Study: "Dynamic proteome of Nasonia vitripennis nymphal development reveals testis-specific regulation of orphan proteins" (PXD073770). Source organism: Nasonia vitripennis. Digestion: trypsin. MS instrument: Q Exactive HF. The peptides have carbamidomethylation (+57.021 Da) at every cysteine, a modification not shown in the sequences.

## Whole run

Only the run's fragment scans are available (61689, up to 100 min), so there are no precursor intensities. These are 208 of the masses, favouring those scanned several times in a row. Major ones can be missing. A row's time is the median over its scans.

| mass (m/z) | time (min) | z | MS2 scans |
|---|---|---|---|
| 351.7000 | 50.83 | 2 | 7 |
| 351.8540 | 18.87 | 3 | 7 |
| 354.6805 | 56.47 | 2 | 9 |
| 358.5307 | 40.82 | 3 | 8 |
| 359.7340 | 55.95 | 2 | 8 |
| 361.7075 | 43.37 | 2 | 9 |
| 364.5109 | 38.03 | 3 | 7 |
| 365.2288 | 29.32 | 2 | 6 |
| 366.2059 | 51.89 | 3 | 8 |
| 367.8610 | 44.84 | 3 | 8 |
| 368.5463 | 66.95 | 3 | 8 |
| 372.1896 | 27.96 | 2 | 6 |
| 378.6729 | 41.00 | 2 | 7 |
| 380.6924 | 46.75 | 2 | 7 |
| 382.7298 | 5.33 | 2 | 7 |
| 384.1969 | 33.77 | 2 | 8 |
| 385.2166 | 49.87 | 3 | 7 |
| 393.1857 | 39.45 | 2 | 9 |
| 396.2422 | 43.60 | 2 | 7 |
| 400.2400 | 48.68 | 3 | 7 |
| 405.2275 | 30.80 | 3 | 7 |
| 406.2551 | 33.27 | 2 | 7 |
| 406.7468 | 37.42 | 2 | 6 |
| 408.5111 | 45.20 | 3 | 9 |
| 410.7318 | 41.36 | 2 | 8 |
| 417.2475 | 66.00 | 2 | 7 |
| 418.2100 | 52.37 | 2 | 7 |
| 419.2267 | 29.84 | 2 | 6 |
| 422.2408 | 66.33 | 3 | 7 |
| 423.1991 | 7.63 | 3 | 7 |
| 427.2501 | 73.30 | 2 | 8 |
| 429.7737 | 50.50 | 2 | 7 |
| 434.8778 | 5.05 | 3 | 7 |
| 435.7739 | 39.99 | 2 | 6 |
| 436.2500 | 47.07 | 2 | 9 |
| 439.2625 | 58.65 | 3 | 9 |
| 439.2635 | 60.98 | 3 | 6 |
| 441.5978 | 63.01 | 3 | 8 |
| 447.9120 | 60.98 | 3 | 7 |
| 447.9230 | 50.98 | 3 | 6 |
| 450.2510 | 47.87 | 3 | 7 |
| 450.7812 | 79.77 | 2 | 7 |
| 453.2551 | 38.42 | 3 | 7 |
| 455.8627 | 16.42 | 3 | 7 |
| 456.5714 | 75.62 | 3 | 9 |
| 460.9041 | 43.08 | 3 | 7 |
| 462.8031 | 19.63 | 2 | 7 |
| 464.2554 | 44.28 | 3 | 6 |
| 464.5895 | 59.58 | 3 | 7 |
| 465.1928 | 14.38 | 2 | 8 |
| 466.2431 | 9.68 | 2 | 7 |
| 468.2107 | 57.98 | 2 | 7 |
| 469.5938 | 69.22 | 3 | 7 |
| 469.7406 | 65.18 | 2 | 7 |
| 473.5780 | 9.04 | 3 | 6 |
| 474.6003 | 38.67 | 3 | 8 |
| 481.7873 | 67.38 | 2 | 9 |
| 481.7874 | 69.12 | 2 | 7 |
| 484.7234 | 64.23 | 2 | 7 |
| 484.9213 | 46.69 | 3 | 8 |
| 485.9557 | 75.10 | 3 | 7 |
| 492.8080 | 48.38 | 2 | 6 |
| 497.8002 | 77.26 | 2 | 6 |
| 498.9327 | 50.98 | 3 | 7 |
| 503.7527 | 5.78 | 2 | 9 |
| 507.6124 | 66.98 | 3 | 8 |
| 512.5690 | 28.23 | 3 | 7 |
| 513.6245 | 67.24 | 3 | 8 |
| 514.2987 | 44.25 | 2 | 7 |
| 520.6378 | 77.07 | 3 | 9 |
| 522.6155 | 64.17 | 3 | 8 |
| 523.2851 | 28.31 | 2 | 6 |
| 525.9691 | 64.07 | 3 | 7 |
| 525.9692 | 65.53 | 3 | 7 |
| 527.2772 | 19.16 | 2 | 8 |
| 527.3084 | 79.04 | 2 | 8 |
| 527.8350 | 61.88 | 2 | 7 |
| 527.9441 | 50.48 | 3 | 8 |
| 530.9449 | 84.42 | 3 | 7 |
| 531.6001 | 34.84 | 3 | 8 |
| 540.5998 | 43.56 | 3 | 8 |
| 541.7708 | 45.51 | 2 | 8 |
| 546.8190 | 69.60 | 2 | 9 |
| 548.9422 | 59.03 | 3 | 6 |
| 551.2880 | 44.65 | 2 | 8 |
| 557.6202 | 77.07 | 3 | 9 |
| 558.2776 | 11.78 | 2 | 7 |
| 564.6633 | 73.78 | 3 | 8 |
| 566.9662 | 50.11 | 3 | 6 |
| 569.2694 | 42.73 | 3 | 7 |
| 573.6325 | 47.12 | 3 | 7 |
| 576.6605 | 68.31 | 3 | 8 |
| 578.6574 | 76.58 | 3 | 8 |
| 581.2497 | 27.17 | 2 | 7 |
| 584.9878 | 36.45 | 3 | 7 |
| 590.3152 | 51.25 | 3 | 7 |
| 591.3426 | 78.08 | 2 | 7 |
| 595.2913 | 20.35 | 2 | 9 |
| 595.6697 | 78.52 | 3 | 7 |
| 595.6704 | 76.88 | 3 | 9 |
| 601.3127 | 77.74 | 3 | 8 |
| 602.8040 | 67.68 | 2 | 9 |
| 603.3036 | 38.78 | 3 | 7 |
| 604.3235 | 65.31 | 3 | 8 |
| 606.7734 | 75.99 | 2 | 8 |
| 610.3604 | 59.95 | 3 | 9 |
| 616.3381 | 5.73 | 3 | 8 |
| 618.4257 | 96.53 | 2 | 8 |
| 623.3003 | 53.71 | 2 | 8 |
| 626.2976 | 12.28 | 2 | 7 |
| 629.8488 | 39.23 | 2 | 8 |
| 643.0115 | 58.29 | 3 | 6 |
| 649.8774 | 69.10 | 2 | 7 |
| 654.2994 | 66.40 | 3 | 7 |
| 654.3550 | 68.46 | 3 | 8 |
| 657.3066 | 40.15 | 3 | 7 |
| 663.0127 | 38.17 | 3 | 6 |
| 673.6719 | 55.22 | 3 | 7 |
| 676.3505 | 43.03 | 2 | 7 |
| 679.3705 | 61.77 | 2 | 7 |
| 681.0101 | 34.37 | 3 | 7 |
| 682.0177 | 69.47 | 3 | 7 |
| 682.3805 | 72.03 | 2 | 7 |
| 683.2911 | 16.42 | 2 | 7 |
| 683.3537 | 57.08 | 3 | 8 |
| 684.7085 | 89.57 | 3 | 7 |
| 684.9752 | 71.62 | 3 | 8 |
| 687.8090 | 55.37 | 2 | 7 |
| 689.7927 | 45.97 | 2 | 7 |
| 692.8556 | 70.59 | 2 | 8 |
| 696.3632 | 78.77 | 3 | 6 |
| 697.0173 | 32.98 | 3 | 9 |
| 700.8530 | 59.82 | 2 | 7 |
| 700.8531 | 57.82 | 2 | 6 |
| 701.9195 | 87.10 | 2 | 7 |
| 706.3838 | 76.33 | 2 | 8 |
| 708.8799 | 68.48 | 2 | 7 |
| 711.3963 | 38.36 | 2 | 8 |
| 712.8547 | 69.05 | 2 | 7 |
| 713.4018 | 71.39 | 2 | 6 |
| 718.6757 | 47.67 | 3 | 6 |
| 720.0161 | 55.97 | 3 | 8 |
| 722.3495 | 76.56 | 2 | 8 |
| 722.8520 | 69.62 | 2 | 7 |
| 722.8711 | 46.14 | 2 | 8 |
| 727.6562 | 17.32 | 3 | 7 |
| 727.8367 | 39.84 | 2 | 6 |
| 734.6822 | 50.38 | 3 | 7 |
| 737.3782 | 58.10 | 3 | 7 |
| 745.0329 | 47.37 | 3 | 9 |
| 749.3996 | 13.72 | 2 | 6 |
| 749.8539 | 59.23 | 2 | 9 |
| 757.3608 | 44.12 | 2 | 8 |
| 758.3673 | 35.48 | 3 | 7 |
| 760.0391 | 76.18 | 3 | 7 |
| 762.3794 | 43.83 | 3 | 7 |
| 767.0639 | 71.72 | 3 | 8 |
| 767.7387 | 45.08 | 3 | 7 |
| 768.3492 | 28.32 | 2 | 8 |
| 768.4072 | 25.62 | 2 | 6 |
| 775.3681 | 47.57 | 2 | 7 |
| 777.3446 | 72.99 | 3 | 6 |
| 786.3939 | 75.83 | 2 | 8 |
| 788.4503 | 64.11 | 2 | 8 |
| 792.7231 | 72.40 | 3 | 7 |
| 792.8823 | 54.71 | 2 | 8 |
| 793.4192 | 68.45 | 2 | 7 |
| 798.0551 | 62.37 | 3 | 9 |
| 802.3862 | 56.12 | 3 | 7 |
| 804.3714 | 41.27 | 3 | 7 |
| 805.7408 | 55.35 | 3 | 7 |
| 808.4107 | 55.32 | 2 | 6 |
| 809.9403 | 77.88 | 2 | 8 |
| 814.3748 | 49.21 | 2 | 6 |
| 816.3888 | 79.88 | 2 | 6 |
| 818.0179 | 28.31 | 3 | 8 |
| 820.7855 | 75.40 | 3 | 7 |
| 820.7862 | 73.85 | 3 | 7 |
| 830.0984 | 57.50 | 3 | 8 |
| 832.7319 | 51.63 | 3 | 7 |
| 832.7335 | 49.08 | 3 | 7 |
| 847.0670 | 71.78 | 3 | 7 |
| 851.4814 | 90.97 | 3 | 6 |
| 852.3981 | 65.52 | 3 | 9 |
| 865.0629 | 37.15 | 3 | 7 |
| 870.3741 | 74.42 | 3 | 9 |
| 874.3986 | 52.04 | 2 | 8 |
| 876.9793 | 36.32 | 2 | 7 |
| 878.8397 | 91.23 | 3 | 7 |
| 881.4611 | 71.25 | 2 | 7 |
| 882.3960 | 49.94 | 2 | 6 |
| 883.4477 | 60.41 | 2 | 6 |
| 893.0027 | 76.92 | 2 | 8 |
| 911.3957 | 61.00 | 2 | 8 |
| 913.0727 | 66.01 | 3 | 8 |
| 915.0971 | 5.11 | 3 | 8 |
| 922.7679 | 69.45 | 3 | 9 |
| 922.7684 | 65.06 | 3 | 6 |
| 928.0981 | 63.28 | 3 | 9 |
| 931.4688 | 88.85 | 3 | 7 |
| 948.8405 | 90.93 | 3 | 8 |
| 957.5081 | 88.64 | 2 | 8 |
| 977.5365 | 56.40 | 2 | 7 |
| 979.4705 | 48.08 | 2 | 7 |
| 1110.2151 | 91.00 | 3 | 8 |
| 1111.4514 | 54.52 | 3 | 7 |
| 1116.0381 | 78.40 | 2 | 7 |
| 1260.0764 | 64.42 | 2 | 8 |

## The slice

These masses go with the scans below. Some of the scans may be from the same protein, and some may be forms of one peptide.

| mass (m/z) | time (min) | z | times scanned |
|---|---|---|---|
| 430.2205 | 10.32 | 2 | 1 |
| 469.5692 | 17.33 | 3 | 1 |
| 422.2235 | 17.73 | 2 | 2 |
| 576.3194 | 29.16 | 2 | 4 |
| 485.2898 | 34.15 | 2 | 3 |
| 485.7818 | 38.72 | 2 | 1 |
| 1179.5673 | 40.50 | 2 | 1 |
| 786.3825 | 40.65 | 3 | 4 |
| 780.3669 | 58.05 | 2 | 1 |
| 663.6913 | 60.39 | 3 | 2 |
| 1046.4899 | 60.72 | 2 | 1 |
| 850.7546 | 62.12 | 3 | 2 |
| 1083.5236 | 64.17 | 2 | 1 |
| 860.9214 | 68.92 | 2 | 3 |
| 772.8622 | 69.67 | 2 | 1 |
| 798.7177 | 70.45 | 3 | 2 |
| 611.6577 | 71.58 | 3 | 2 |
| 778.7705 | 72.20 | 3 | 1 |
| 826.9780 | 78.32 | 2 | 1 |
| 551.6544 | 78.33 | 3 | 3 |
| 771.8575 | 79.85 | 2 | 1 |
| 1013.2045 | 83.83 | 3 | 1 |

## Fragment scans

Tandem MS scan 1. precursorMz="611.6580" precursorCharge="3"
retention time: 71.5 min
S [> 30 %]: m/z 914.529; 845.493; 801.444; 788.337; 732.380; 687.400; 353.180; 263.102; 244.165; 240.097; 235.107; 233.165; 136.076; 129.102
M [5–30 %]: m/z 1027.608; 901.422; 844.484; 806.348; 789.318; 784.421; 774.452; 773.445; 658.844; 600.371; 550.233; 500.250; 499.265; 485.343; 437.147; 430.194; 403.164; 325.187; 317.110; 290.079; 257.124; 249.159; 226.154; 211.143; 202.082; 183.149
Ion assignments:
244.165 → y2
485.343 → y4
600.371 → y5
687.400 → y6
801.444 → y7
914.529 → y8
1027.608 → y9
658.844 → y11 2+
732.380 → y12 2+
257.124 → b2
806.348 → b6
129.102 → y1-H2O
226.154 → y2-H2O
784.421 → y7-NH3
240.097 → b2-NH3
353.180 → b3-NH3
499.265 → b4-H2O
500.250 → b4-NH3
788.337 → b6-H2O
789.318 → b6-NH3
901.422 → b7-H2O
202.082 → internal NS
290.079 → internal CE
317.110 → internal NSD
403.164 → internal CEL
430.194 → internal LNSD
437.147 → internal FCE
550.233 → internal IFCE
What it could be:
- QQIFCELLNSDLKPK (confidence 0.99)
Source protein: Uncharacterized protein (A0A7M7IP25)

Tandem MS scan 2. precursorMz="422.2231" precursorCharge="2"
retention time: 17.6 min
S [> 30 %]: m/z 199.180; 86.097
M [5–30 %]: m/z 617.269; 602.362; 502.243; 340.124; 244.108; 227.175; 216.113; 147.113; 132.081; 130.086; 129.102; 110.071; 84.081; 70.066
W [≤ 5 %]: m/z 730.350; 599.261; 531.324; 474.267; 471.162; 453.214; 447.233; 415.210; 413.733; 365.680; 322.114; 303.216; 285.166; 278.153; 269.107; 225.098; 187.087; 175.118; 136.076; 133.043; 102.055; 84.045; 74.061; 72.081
Ion assignments:
147.113 → y1
278.153 → y2
415.210 → y3
502.243 → y4
617.269 → y5
730.350 → y6
365.680 → y6 2+
227.175 → b2
129.102 → y1-H2O
130.086 → y1-NH3
599.261 → y5-H2O
199.180 → a2
225.098 → internal SH
269.107 → internal HM
322.114 → internal DSH-H2O
340.124 → internal DSH
471.162 → internal DSHM
84.081 → immonium K-NH3
86.097 → immonium L/I
110.071 → immonium H
What it could be:
- LLDSHMK (confidence 0.99)
Source protein: Uncharacterized protein (A0A7M7IP25)

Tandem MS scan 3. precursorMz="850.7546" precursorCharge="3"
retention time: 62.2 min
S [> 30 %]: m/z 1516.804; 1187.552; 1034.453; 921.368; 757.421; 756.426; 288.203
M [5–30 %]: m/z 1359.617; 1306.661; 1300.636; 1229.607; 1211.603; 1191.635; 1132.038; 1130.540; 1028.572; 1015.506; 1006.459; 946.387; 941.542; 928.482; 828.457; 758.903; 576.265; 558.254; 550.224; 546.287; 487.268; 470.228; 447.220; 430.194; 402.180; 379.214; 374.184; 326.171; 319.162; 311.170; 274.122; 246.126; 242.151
Ion assignments:
288.203 → y2
757.421 → y6
379.214 → y6 2+
828.457 → y7
941.542 → y8
1028.572 → y9
1191.635 → y10
1306.661 → y11
1516.804 → y13
758.903 → y13 2+
550.224 → b4
921.368 → b8
1034.453 → b9
1359.617 → b12
1132.038 → b20 2+
1006.459 → a9
326.171 → internal PLD
576.265 → internal PLDYS
What it could be:
- RYDDNGEAIPLDYSLAPEKDIR (confidence 0.90)
Source protein: Uncharacterized protein (A0A7M7IP25)
Further peaks fit a co-eluting peptide: AGLCIGDSGDPLVQDGK [z=2] - b3 242.151, y3 319.162, b4 402.180, y4 447.220, y5 546.287, y7 756.426, b10 946.387, y10 1015.506, y12 1187.552, y13 1300.636

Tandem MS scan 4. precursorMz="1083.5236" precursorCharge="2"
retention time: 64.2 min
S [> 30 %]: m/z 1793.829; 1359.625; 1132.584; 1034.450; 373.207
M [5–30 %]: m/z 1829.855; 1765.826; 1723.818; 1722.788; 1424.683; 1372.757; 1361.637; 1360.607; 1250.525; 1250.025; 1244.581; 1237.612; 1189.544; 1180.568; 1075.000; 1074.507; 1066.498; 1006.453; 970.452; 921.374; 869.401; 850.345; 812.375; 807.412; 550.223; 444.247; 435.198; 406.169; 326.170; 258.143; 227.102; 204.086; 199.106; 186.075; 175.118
Compared with scan 3, this peptide measures about 384.21 Da lighter. Shared peaks include scan 3's b4, b8, b9 and b12. Moved by the same mass: scan 3's y6 to 373.207 (y3 here), y7 to 444.247 (y4 here), y10 to 807.412 (y7 here), y13 to 1132.584 (y10 here).
Ion assignments:
373.207 → y3
444.247 → y4
807.412 → y7
1132.584 → y10
435.198 → b3
550.223 → b4
921.374 → b8
1034.450 → b9
1244.581 → b11
1359.625 → b12
1722.788 → b15
1793.829 → b16
258.143 → y2-H2O
1829.855 → y17-NH3
1006.453 → a9
1765.826 → a16
1074.507 → prec-H2O 2+
1075.000 → prec-NH3 2+
199.106 → internal PE-CO
227.102 → internal PE
326.170 → internal PLD
What it could be:
- RYDDNGEAIPLDYSLAPEK (confidence 0.99)
Source protein: Uncharacterized protein (A0A7M7IP25)

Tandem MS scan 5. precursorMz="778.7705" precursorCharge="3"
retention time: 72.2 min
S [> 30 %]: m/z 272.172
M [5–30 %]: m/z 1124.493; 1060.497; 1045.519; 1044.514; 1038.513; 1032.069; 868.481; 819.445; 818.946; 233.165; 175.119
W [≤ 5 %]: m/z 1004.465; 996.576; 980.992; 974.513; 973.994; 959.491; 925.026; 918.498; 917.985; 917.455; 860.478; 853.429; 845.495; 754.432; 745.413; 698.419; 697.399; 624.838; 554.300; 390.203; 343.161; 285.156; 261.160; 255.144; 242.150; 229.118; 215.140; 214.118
Ion assignments:
175.119 → y1
272.172 → y2
698.419 → y6
845.495 → y7
996.576 → y17 2+
229.118 → b2
343.161 → b3
624.838 → b11 2+
745.413 → b13 2+
818.946 → b14 2+
868.481 → b15 2+
925.026 → b16 2+
1032.069 → b18 2+
255.144 → y2-NH3
233.165 → internal LF-CO
242.150 → internal QL
261.160 → internal LF
819.445 → b14 2+ isotope
What it could be:
- IDNPNKVRPVDQLFVIVDPR (confidence 0.90)
Source protein: Uncharacterized protein (A0A7M7IP25)

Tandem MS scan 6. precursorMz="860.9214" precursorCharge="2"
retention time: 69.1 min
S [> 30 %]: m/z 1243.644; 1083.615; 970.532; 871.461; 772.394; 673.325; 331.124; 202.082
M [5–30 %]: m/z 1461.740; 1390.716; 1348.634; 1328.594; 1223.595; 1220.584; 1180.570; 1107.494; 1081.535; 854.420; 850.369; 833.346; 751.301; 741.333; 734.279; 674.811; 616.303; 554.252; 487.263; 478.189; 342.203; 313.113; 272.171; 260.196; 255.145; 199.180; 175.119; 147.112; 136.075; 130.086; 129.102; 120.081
Ion assignments:
175.119 → y1
272.171 → y2
487.263 → y4
616.303 → y5
673.325 → y6
772.394 → y7
871.461 → y8
970.532 → y9
1083.615 → y10
1243.644 → y11
1390.716 → y12
202.082 → b2
331.124 → b3
478.189 → b4
751.301 → b6
850.369 → b7
255.145 → y2-NH3
313.113 → b3-H2O
734.279 → b6-NH3
833.346 → b7-NH3
120.081 → immonium F
What it could be:
- NSEFCLVVVGESQPR (confidence 0.99)
Source protein: Uncharacterized protein (A0A7M7IP25)

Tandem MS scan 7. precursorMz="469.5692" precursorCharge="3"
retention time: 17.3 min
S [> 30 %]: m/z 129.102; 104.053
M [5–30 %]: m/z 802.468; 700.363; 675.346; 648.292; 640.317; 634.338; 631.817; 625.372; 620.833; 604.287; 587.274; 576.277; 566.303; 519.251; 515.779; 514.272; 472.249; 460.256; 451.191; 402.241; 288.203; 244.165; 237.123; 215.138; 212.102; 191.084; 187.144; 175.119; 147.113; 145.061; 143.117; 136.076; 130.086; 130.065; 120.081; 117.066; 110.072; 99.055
Ion assignments:
147.113 → y1
472.249 → y4
587.274 → y5
700.363 → y6
515.779 → y9 2+
566.303 → y10 2+
631.817 → y11 2+
675.346 → y12 2+
145.061 → b2
129.102 → y1-H2O
130.086 → y1-NH3
117.066 → a2
104.053 → immonium M
What it could be:
- GSMTTTKIDNPNK (confidence 0.99)
Source protein: Uncharacterized protein (A0A7M7IP25)

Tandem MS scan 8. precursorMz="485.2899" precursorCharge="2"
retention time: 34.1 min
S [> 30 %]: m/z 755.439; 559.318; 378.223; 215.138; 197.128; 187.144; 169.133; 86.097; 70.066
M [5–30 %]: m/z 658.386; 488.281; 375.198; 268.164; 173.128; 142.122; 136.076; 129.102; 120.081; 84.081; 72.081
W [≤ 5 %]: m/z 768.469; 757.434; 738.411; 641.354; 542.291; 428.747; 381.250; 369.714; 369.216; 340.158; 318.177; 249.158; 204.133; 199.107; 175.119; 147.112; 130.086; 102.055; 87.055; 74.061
Ion assignments:
147.112 → y1
204.133 → y2
318.177 → y3
375.198 → y4
488.281 → y5
559.318 → y6
658.386 → y7
755.439 → y8
378.223 → y8 2+
428.747 → y9 2+
215.138 → b2
129.102 → y1-H2O
130.086 → y1-NH3
542.291 → y6-NH3
641.354 → y7-NH3
738.411 → y8-NH3
369.714 → y8-NH3 2+
197.128 → b2-H2O
187.144 → a2
199.107 → internal TP
268.164 → internal PVA
381.250 → internal PVAL
70.066 → immonium P
72.081 → immonium V
74.061 → immonium T
84.081 → immonium K-NH3
86.097 → immonium L/I
87.055 → immonium N
What it could be:
- ITPVALGNGK (confidence 0.99)
Source protein: Uncharacterized protein (A0A7M7IP25)

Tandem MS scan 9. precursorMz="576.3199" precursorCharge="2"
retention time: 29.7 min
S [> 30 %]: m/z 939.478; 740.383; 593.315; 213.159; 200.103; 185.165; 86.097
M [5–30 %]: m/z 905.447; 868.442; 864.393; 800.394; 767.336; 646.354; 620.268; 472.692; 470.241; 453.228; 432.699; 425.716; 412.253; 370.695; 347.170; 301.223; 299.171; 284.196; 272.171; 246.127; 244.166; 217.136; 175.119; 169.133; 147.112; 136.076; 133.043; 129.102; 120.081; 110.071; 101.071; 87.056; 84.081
Ion assignments:
175.119 → y1
272.171 → y2
593.315 → y5
740.383 → y6
370.695 → y6 2+
868.442 → y7
939.478 → y8
470.241 → y8 2+
213.159 → b2
284.196 → b3
412.253 → b4
425.716 → y7-H2O 2+
185.165 → a2
200.103 → internal AQ
299.171 → internal VAQ
347.170 → internal AQF
86.097 → immonium L/I
101.071 → immonium Q
110.071 → immonium H
120.081 → immonium F
What it could be:
- IVAQFPSHPR (confidence 0.99)
Source protein: Uncharacterized protein (A0A7M7IP25)

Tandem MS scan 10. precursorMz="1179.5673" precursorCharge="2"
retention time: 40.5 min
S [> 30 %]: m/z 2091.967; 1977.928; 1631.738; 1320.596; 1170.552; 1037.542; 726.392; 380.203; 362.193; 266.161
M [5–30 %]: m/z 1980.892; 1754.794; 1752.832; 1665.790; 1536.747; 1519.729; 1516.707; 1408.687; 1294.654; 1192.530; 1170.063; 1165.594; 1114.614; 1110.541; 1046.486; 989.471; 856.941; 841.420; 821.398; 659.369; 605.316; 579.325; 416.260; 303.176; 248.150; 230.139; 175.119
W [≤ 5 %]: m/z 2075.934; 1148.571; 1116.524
Ion assignments:
175.119 → y1
303.176 → y2
416.260 → y3
579.325 → y4
726.392 → y5
841.420 → y6
1037.542 → y8
1165.594 → y9
1294.654 → y10
1408.687 → y11
1536.747 → y12
1665.790 → y13
1752.832 → y14
1977.928 → y16
989.471 → y16 2+
2091.967 → y17
1046.486 → y17 2+
1110.541 → y18 2+
266.161 → b2
380.203 → b3
605.316 → b5
821.398 → b7
1192.530 → b10
1320.596 → b11
1516.707 → b13
1631.738 → b14
1148.571 → y9-NH3
1519.729 → y12-NH3
248.150 → b2-H2O
362.193 → b3-H2O
1170.063 → prec-H2O 2+
1170.552 → prec-NH3 2+
What it could be:
- HKNPQSEQNEQPVDFYLQR as its M+1 isotope (confidence 0.99)
Source protein: Uncharacterized protein (A0A7M7IP25)

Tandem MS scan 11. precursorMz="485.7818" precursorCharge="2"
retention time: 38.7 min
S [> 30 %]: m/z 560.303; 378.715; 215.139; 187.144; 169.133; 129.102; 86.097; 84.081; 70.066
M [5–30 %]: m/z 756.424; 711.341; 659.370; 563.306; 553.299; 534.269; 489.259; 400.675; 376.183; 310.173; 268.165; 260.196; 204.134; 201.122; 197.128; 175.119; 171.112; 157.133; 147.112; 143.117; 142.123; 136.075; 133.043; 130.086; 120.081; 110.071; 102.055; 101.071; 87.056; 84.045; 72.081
Relative to scan 8, this peptide measures about 0.98 Da heavier. Recurring here: scan 8's b2, y1 and y2. Shifted by that mass, divided by the ion's charge: that scan's y4 to 376.183, y6 to 560.303, y7 to 659.370, y8 to 756.424, y8 2+ to 378.715.
Ion assignments:
147.112 → y1
204.134 → y2
376.183 → y4
560.303 → y6
659.370 → y7
756.424 → y8
378.715 → y8 2+
215.139 → b2
129.102 → y1-H2O
130.086 → y1-NH3
197.128 → b2-H2O
187.144 → a2
143.117 → internal VA-CO
171.112 → internal VA
268.165 → internal PVA
553.299 → internal PVALGN(deam)
70.066 → immonium P
72.081 → immonium V
84.081 → immonium K-NH3
86.097 → immonium L/I
What it could be:
- ITPVALGN(deam)GK (confidence 0.98)
Source protein: Uncharacterized protein (A0A7M7IP25)

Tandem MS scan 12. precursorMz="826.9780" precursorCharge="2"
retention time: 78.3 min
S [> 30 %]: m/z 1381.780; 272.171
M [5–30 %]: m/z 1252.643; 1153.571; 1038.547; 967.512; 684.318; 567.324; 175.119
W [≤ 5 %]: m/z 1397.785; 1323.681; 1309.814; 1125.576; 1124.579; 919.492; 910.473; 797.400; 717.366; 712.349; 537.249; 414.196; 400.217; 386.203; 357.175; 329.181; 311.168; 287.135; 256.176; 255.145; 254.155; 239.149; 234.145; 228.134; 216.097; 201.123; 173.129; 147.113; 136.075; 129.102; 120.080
Ion assignments:
175.119 → y1
272.171 → y2
1397.785 → y12
256.176 → b2
567.324 → b5
1381.780 → b12
255.145 → y2-NH3
239.149 → b2-NH3
357.175 → internal DQL
120.080 → immonium F
What it could be:
- VRPVDQLFVIVDPR (confidence 0.90)
Source protein: Uncharacterized protein (A0A7M7IP25)
Further peaks fit a co-eluting peptide: ISQAVDAGIIFSTDSK [z=2] - y1 147.113, b2 201.123, y2 234.145, b3 329.181, b4 400.217, y5 537.249, y6 684.318, y7 797.400, y9 967.512, y10 1038.547, y11 1153.571, y12 1252.643, y13 1323.681

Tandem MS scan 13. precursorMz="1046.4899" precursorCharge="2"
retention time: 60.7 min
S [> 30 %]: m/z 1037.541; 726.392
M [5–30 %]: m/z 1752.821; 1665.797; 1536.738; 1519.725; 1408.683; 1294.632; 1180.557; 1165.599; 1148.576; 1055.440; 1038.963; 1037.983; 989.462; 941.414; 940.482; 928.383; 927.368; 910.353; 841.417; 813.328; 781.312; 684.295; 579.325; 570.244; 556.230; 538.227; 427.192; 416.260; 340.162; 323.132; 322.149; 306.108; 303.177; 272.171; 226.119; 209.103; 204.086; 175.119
Ion assignments:
175.119 → y1
303.177 → y2
416.260 → y3
579.325 → y4
726.392 → y5
841.417 → y6
940.482 → y7
1037.541 → y8
1165.599 → y9
1294.632 → y10
1408.683 → y11
1536.738 → y12
1665.797 → y13
1752.821 → y14
989.462 → y16 2+
340.162 → b3
427.192 → b4
556.230 → b5
684.295 → b6
927.368 → b8
1055.440 → b9
1148.576 → y9-NH3
1519.725 → y12-NH3
322.149 → b3-H2O
323.132 → b3-NH3
538.227 → b5-H2O
781.312 → b7-NH3
910.353 → b8-NH3
1037.983 → prec-NH3 2+
226.119 → internal PQ
What it could be:
- NPQSEQNEQPVDFYLQR (confidence 0.99)
Source protein: Uncharacterized protein (A0A7M7IP25)

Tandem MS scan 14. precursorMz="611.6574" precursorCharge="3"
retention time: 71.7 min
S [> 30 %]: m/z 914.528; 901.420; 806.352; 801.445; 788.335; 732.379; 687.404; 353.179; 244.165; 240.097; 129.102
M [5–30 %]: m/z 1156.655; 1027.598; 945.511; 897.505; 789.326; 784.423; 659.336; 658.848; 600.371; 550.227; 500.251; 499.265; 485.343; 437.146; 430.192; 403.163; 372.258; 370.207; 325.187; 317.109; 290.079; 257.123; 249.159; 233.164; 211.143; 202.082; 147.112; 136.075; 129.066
The same precursor as scan 1 and at about the same time. The peaks in common include scan 1's y2, y4, y5, y6, y7, y8, y11 2+ and y12 2+.
Ion assignments:
147.112 → y1
244.165 → y2
372.258 → y3
485.343 → y4
600.371 → y5
687.404 → y6
801.445 → y7
914.528 → y8
1156.655 → y10
658.848 → y11 2+
732.379 → y12 2+
257.123 → b2
370.207 → b3
806.352 → b6
129.102 → y1-H2O
784.423 → y7-NH3
897.505 → y8-NH3
240.097 → b2-NH3
353.179 → b3-NH3
499.265 → b4-H2O
500.251 → b4-NH3
788.335 → b6-H2O
789.326 → b6-NH3
901.420 → b7-H2O
202.082 → internal NS
290.079 → internal CE
317.109 → internal NSD
403.163 → internal CEL
430.192 → internal LNSD
437.146 → internal FCE
What it could be:
- QQIFCELLNSDLKPK (confidence 0.99)
Source protein: Uncharacterized protein (A0A7M7IP25)

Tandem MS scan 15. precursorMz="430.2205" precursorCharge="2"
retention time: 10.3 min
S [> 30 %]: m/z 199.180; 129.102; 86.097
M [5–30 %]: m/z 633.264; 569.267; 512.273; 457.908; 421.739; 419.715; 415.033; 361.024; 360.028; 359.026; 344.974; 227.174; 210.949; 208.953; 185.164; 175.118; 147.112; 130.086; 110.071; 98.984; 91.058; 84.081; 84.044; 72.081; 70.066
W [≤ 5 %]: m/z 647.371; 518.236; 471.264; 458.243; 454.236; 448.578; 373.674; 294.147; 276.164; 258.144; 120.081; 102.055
Against scan 2, this peptide measures about 15.99 Da heavier. Shared peaks include scan 2's b2 and y1. Moved by the same mass, divided by the ion's charge: scan 2's y2 to 294.147, y4 to 518.236, y5 to 633.264, y6 2+ to 373.674.
Ion assignments:
147.112 → y1
294.147 → y2
518.236 → y4
633.264 → y5
373.674 → y6 2+
227.174 → b2
129.102 → y1-H2O
130.086 → y1-NH3
454.236 → y4-CH4SO
569.267 → y5-CH4SO
199.180 → a2
84.081 → immonium K-NH3
86.097 → immonium L/I
110.071 → immonium H
What it could be:
- LLDSHM(ox)K (confidence 0.99)
Source protein: Uncharacterized protein (A0A7M7IP25)

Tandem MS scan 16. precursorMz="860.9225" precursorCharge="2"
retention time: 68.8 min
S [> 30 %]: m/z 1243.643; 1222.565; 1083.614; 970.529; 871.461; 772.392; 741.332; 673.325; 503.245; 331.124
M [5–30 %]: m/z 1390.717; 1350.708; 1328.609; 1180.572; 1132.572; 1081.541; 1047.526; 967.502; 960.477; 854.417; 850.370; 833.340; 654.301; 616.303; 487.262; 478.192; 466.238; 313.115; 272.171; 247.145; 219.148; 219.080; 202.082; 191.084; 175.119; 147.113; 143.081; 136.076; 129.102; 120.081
Same precursor as scan 6 and at about the same time. Recurring here: that scan's y5, y6, y7, y8, y9, y10, y11 and y12.
Ion assignments:
175.119 → y1
272.171 → y2
487.262 → y4
616.303 → y5
673.325 → y6
772.392 → y7
871.461 → y8
970.529 → y9
1083.614 → y10
1243.643 → y11
1390.717 → y12
202.082 → b2
331.124 → b3
478.192 → b4
850.370 → b7
313.115 → b3-H2O
833.340 → b7-NH3
120.081 → immonium F
What it could be:
- NSEFCLVVVGESQPR (confidence 0.99)
Source protein: Uncharacterized protein (A0A7M7IP25)
Further peaks fit a co-eluting peptide: VFM(ox)SCNLISGMYQR [z=2] - b2 247.145, y3 466.238, y5 654.301, y6 741.332, y7 854.417, y8 967.502, y9 1081.541, y11 1328.609

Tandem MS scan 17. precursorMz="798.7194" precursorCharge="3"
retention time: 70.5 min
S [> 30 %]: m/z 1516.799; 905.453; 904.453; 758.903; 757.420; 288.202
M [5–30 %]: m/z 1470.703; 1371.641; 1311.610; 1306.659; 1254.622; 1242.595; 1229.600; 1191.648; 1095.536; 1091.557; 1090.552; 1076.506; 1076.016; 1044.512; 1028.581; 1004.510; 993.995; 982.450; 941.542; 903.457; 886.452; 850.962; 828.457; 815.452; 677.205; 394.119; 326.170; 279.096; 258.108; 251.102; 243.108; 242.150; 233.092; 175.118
Relative to scan 3, this peptide measures about 156.11 Da lighter. Shared peaks include that scan's y6, y7, y8, y9, y10, y11, y13 and y13 2+. Moved by the same mass: scan 3's b4 to 394.119 (b3 here).
Ion assignments:
175.118 → y1
288.202 → y2
757.420 → y6
828.457 → y7
941.542 → y8
1028.581 → y9
1191.648 → y10
1306.659 → y11
1516.799 → y13
758.903 → y13 2+
815.452 → y14 2+
850.962 → y15 2+
279.096 → b2
394.119 → b3
677.205 → b6-NH3
251.102 → a2
258.108 → internal GEA
326.170 → internal PLD
What it could be:
- YDDNGEAIPLDYSLAPEKDIR (confidence 0.99)
Source protein: Uncharacterized protein (A0A7M7IP25)

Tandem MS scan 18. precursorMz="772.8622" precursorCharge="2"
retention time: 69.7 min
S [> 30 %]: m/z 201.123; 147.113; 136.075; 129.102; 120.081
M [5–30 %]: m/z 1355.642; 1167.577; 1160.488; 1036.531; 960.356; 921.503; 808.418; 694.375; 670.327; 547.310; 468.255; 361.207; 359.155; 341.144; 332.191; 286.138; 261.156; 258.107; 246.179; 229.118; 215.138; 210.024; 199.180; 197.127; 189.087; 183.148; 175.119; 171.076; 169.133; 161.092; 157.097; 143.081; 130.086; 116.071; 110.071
Ion assignments:
147.113 → y1
246.179 → y2
361.207 → y3
547.310 → y5
694.375 → y6
808.418 → y7
921.503 → y8
1036.531 → y9
1167.577 → y10
1355.642 → y12
189.087 → b2
129.102 → y1-H2O
130.086 → y1-NH3
171.076 → b2-H2O
258.107 → b3-H2O
359.155 → b4-H2O
161.092 → a2
201.123 → internal DL-CO
229.118 → internal DL
120.081 → immonium F
What it could be:
- STSTMDLNFSVDVK as its M+1 isotope (confidence 0.90)
Source protein: Uncharacterized protein (A0A7M7IP25)

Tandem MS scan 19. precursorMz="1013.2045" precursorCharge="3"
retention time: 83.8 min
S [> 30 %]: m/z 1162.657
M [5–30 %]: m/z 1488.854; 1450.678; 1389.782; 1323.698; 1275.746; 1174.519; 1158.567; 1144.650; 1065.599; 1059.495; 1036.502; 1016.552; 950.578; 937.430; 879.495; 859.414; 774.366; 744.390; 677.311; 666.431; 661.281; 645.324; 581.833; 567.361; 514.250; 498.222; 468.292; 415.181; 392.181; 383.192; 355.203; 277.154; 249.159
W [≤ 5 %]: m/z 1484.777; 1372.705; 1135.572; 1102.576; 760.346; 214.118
Ion assignments:
468.292 → y4
567.361 → y5
666.431 → y6
950.578 → y10
1065.599 → y11
1162.657 → y12
581.833 → y12 2+
1275.746 → y13
1389.782 → y14
1488.854 → y15
1323.698 → y26 2+
277.154 → b2
392.181 → b3
774.366 → b7
937.430 → b8
1036.502 → b9
1135.572 → b10
1450.678 → b13
1144.650 → y12-H2O
1372.705 → y27-NH3 2+
249.159 → a2
214.118 → internal VN
383.192 → internal PEGV
415.181 → internal VDAE
645.324 → internal PEGVYV
What it could be:
- LYDPEGVYVVDAEVVNLPDGGAVVVLAHK (confidence 0.99)
Source protein: Uncharacterized protein (A0A7M7IP25)

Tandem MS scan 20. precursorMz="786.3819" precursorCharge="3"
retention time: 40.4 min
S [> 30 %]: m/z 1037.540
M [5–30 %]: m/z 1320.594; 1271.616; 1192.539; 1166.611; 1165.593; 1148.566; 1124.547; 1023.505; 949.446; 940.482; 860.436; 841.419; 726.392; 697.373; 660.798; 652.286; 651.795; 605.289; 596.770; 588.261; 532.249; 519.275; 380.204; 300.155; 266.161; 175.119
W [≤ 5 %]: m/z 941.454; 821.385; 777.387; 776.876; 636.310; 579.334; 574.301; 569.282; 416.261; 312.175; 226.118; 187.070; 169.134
Against scan 13, the neutral mass is about 265.16 Da heavier. The peaks in common include scan 13's y1, y3, y5, y6, y7, y8 and y9. Moved by the same mass: scan 13's b5 to 821.385 (b7 here), b6 to 949.446 (b8 here), b8 to 1192.539 (b10 here), b9 to 1320.594 (b11 here).
Ion assignments:
175.119 → y1
416.261 → y3
726.392 → y5
841.419 → y6
940.482 → y7
1037.540 → y8
519.275 → y8 2+
1165.593 → y9
266.161 → b2
380.204 → b3
821.385 → b7
949.446 → b8
532.249 → b9 2+
1192.539 → b10
596.770 → b10 2+
1320.594 → b11
660.798 → b11 2+
1148.566 → y9-NH3
574.301 → y9-H2O 2+
588.261 → b10-NH3 2+
651.795 → b11-H2O 2+
652.286 → b11-NH3 2+
226.118 → internal PQ
What it could be:
- HKNPQSEQNEQPVDFYLQR (confidence 0.99)
Source protein: Uncharacterized protein (A0A7M7IP25)

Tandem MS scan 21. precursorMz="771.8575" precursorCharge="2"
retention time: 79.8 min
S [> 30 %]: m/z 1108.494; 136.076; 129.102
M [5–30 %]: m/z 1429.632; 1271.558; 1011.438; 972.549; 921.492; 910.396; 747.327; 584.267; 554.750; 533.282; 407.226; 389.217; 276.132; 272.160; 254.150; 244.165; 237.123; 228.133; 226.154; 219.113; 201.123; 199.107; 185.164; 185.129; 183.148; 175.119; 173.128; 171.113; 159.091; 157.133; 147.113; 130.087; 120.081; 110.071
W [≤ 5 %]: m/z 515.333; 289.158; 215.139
Ion assignments:
175.119 → y1
584.267 → y4
747.327 → y5
910.396 → y6
1011.438 → y7
1108.494 → y8
554.750 → y8 2+
1271.558 → y9
1429.632 → y11
171.113 → b2
272.160 → b3
254.150 → b3-H2O
244.165 → a3
199.107 → internal PT
120.081 → immonium F
136.076 → immonium Y
What it could be:
- IGTYPTYYFMMR (confidence 0.99)
Source protein: Uncharacterized protein (A0A7M7IP25)

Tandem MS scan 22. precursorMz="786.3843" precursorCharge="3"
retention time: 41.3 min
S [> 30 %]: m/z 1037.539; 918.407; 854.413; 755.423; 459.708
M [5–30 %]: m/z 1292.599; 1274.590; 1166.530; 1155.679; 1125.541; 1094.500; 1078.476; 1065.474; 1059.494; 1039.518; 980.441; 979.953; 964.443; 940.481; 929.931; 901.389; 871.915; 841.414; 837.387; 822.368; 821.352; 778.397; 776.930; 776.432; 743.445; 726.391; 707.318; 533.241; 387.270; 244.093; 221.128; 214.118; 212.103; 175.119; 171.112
The same precursor as scan 20. Shared peaks include that scan's y1, y5, y6, y7 and y8.
Ion assignments:
175.119 → y1
726.391 → y5
841.414 → y6
940.481 → y7
1037.539 → y8
What it could be:
- HKNPQSEQNEQPVDFYLQR (confidence 0.90)
Source protein: Uncharacterized protein (A0A7M7IP25)
Further peaks fit a co-eluting peptide: VNTDGYKDQGITFPNGNM(ox)QNK [z=3] - b2 214.118, y7 821.352, y8 918.407, y9 1065.474, b10 1078.476, y10 1166.530

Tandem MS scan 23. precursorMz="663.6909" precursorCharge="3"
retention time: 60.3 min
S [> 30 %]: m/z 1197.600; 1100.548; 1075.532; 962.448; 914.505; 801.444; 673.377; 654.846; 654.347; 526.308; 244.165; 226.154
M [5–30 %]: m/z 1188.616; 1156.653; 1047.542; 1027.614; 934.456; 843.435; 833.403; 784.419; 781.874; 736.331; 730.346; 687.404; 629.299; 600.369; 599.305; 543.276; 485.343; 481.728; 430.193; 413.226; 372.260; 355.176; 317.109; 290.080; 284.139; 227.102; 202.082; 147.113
Compared with scan 1, this peptide measures about 156.10 Da heavier. Shared peaks include that scan's y2, y4, y5, y6, y7 and y9. Moved by the same mass: that scan's b2 to 413.226 (b3 here), b6 to 962.448 (b7 here).
Ion assignments:
147.113 → y1
244.165 → y2
372.260 → y3
485.343 → y4
600.369 → y5
687.404 → y6
801.444 → y7
1027.614 → y9
1156.653 → y10
413.226 → b3
526.308 → b4
673.377 → b5
833.403 → b6
962.448 → b7
481.728 → b7 2+
1075.532 → b8
1188.616 → b9
784.419 → y7-NH3
934.456 → a7
1047.542 → a8
202.082 → internal NS
290.080 → internal CE
317.109 → internal NSD
430.193 → internal LNSD
What it could be:
- RQQIFCELLNSDLKPK (confidence 0.99)
Source protein: Uncharacterized protein (A0A7M7IP25)
Further peaks fit a co-eluting peptide: KPWALTFSYGR [z=2] - b2 226.154, y5 629.299, y6 730.346, y7 843.435, y9 1100.548, y10 1197.600

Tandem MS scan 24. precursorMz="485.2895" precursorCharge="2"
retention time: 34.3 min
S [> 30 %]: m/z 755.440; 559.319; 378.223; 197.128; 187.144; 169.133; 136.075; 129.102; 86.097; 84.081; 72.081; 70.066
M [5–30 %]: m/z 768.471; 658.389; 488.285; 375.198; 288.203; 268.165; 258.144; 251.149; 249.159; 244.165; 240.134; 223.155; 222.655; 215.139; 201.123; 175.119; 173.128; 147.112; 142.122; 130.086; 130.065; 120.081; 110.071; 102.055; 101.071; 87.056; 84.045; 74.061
The same precursor as scan 8 and at about the same time. The peaks in common include scan 8's b2, y1, y4, y5, y6, y7, y8 and y8 2+.
Ion assignments:
147.112 → y1
375.198 → y4
488.285 → y5
559.319 → y6
658.389 → y7
755.440 → y8
378.223 → y8 2+
215.139 → b2
129.102 → y1-H2O
130.086 → y1-NH3
197.128 → b2-H2O
187.144 → a2
268.165 → internal PVA
70.066 → immonium P
72.081 → immonium V
74.061 → immonium T
84.081 → immonium K-NH3
86.097 → immonium L/I
87.056 → immonium N
What it could be:
- ITPVALGNGK (confidence 0.99)
Source protein: Uncharacterized protein (A0A7M7IP25)

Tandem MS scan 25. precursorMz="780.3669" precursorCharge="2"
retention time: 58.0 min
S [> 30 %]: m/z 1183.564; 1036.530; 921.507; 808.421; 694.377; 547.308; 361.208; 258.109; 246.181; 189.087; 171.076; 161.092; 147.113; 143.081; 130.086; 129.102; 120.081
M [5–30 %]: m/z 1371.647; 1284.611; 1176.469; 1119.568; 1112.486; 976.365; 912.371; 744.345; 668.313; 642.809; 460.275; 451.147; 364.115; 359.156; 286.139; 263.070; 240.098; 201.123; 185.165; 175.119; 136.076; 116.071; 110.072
Ion assignments:
147.113 → y1
246.181 → y2
361.208 → y3
460.275 → y4
547.308 → y5
694.377 → y6
808.421 → y7
921.507 → y8
1036.530 → y9
1183.564 → y10
1284.611 → y11
642.809 → y11 2+
1371.647 → y12
189.087 → b2
129.102 → y1-H2O
130.086 → y1-NH3
1119.568 → y10-CH4SO
171.076 → b2-H2O
258.109 → b3-H2O
359.156 → b4-H2O
161.092 → a2
263.070 → internal M(ox)D
364.115 → internal TM(ox)D
451.147 → internal STM(ox)D
120.081 → immonium F
What it could be:
- STSTM(ox)DLNFSVDVK (confidence 0.99)
Source protein: Uncharacterized protein (A0A7M7IP25)

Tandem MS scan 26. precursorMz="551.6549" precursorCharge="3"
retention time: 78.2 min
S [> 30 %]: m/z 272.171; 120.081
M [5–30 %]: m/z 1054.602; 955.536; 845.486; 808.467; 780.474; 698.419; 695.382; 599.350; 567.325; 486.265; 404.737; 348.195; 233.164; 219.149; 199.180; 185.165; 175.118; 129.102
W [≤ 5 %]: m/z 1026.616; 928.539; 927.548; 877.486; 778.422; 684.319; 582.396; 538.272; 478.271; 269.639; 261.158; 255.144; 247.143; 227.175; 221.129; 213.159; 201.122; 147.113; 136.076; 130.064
Same neutral mass as scan 12, at another charge and at about the same time. Recurring here: scan 12's b5, y1 and y2.
Ion assignments:
175.118 → y1
272.171 → y2
486.265 → y4
599.350 → y5
698.419 → y6
845.486 → y7
567.325 → b5
695.382 → b6
348.195 → b6 2+
808.467 → b7
404.737 → b7 2+
955.536 → b8
478.271 → b8 2+
1054.602 → b9
255.144 → y2-NH3
120.081 → b2-NH3 2+
780.474 → a7
185.165 → internal VI-CO
213.159 → internal VI
219.149 → internal FV-CO
233.164 → internal LF-CO
247.143 → internal FV
261.158 → internal LF
What it could be:
- VRPVDQLFVIVDPR (confidence 0.99)
Source protein: Uncharacterized protein (A0A7M7IP25)

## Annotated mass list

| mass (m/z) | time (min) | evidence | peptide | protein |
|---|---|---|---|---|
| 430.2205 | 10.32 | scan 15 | LLDSHM(ox)K | Uncharacterized protein (A0A7M7IP25) |
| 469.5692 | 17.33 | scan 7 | GSMTTTKIDNPNK | Uncharacterized protein (A0A7M7IP25) |
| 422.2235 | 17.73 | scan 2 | LLDSHMK | Uncharacterized protein (A0A7M7IP25) |
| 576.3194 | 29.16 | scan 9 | IVAQFPSHPR | Uncharacterized protein (A0A7M7IP25) |
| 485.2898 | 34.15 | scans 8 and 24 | ITPVALGNGK | Uncharacterized protein (A0A7M7IP25) |
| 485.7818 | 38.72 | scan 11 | ITPVALGN(deam)GK | Uncharacterized protein (A0A7M7IP25) |
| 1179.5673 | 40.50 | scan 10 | HKNPQSEQNEQPVDFYLQR as its M+1 isotope | Uncharacterized protein (A0A7M7IP25) |
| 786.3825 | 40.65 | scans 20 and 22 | HKNPQSEQNEQPVDFYLQR | Uncharacterized protein (A0A7M7IP25) |
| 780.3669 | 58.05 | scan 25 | STSTM(ox)DLNFSVDVK | Uncharacterized protein (A0A7M7IP25) |
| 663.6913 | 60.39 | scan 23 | RQQIFCELLNSDLKPK | Uncharacterized protein (A0A7M7IP25) |
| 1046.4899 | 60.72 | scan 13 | NPQSEQNEQPVDFYLQR | Uncharacterized protein (A0A7M7IP25) |
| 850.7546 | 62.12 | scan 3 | RYDDNGEAIPLDYSLAPEKDIR | Uncharacterized protein (A0A7M7IP25) |
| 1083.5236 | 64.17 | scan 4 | RYDDNGEAIPLDYSLAPEK | Uncharacterized protein (A0A7M7IP25) |
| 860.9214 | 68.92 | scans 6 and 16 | NSEFCLVVVGESQPR | Uncharacterized protein (A0A7M7IP25) |
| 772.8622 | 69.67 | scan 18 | STSTMDLNFSVDVK as its M+1 isotope | Uncharacterized protein (A0A7M7IP25) |
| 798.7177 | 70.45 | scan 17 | YDDNGEAIPLDYSLAPEKDIR | Uncharacterized protein (A0A7M7IP25) |
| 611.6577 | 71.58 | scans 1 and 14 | QQIFCELLNSDLKPK | Uncharacterized protein (A0A7M7IP25) |
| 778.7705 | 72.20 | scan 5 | IDNPNKVRPVDQLFVIVDPR | Uncharacterized protein (A0A7M7IP25) |
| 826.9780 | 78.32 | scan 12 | VRPVDQLFVIVDPR | Uncharacterized protein (A0A7M7IP25) |
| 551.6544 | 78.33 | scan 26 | VRPVDQLFVIVDPR | Uncharacterized protein (A0A7M7IP25) |
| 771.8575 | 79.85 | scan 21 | IGTYPTYYFMMR | Uncharacterized protein (A0A7M7IP25) |
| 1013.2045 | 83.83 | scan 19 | LYDPEGVYVVDAEVVNLPDGGAVVVLAHK | Uncharacterized protein (A0A7M7IP25) |

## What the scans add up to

- Scans 1, 2, 3, 4, 5, 6, 7, 8, 9, 10, 11, 12, 13, 14, 15, 16, 17, 18, 19, 20, 21, 22, 23, 24, 25 and 26: 17 peptides of Uncharacterized protein (A0A7M7IP25). These scans cover residues 92-101, 106-132, 139-148, 180-201, 232-238, 277-292, 297-344, 357-368 and 374-402 of its 408 residues.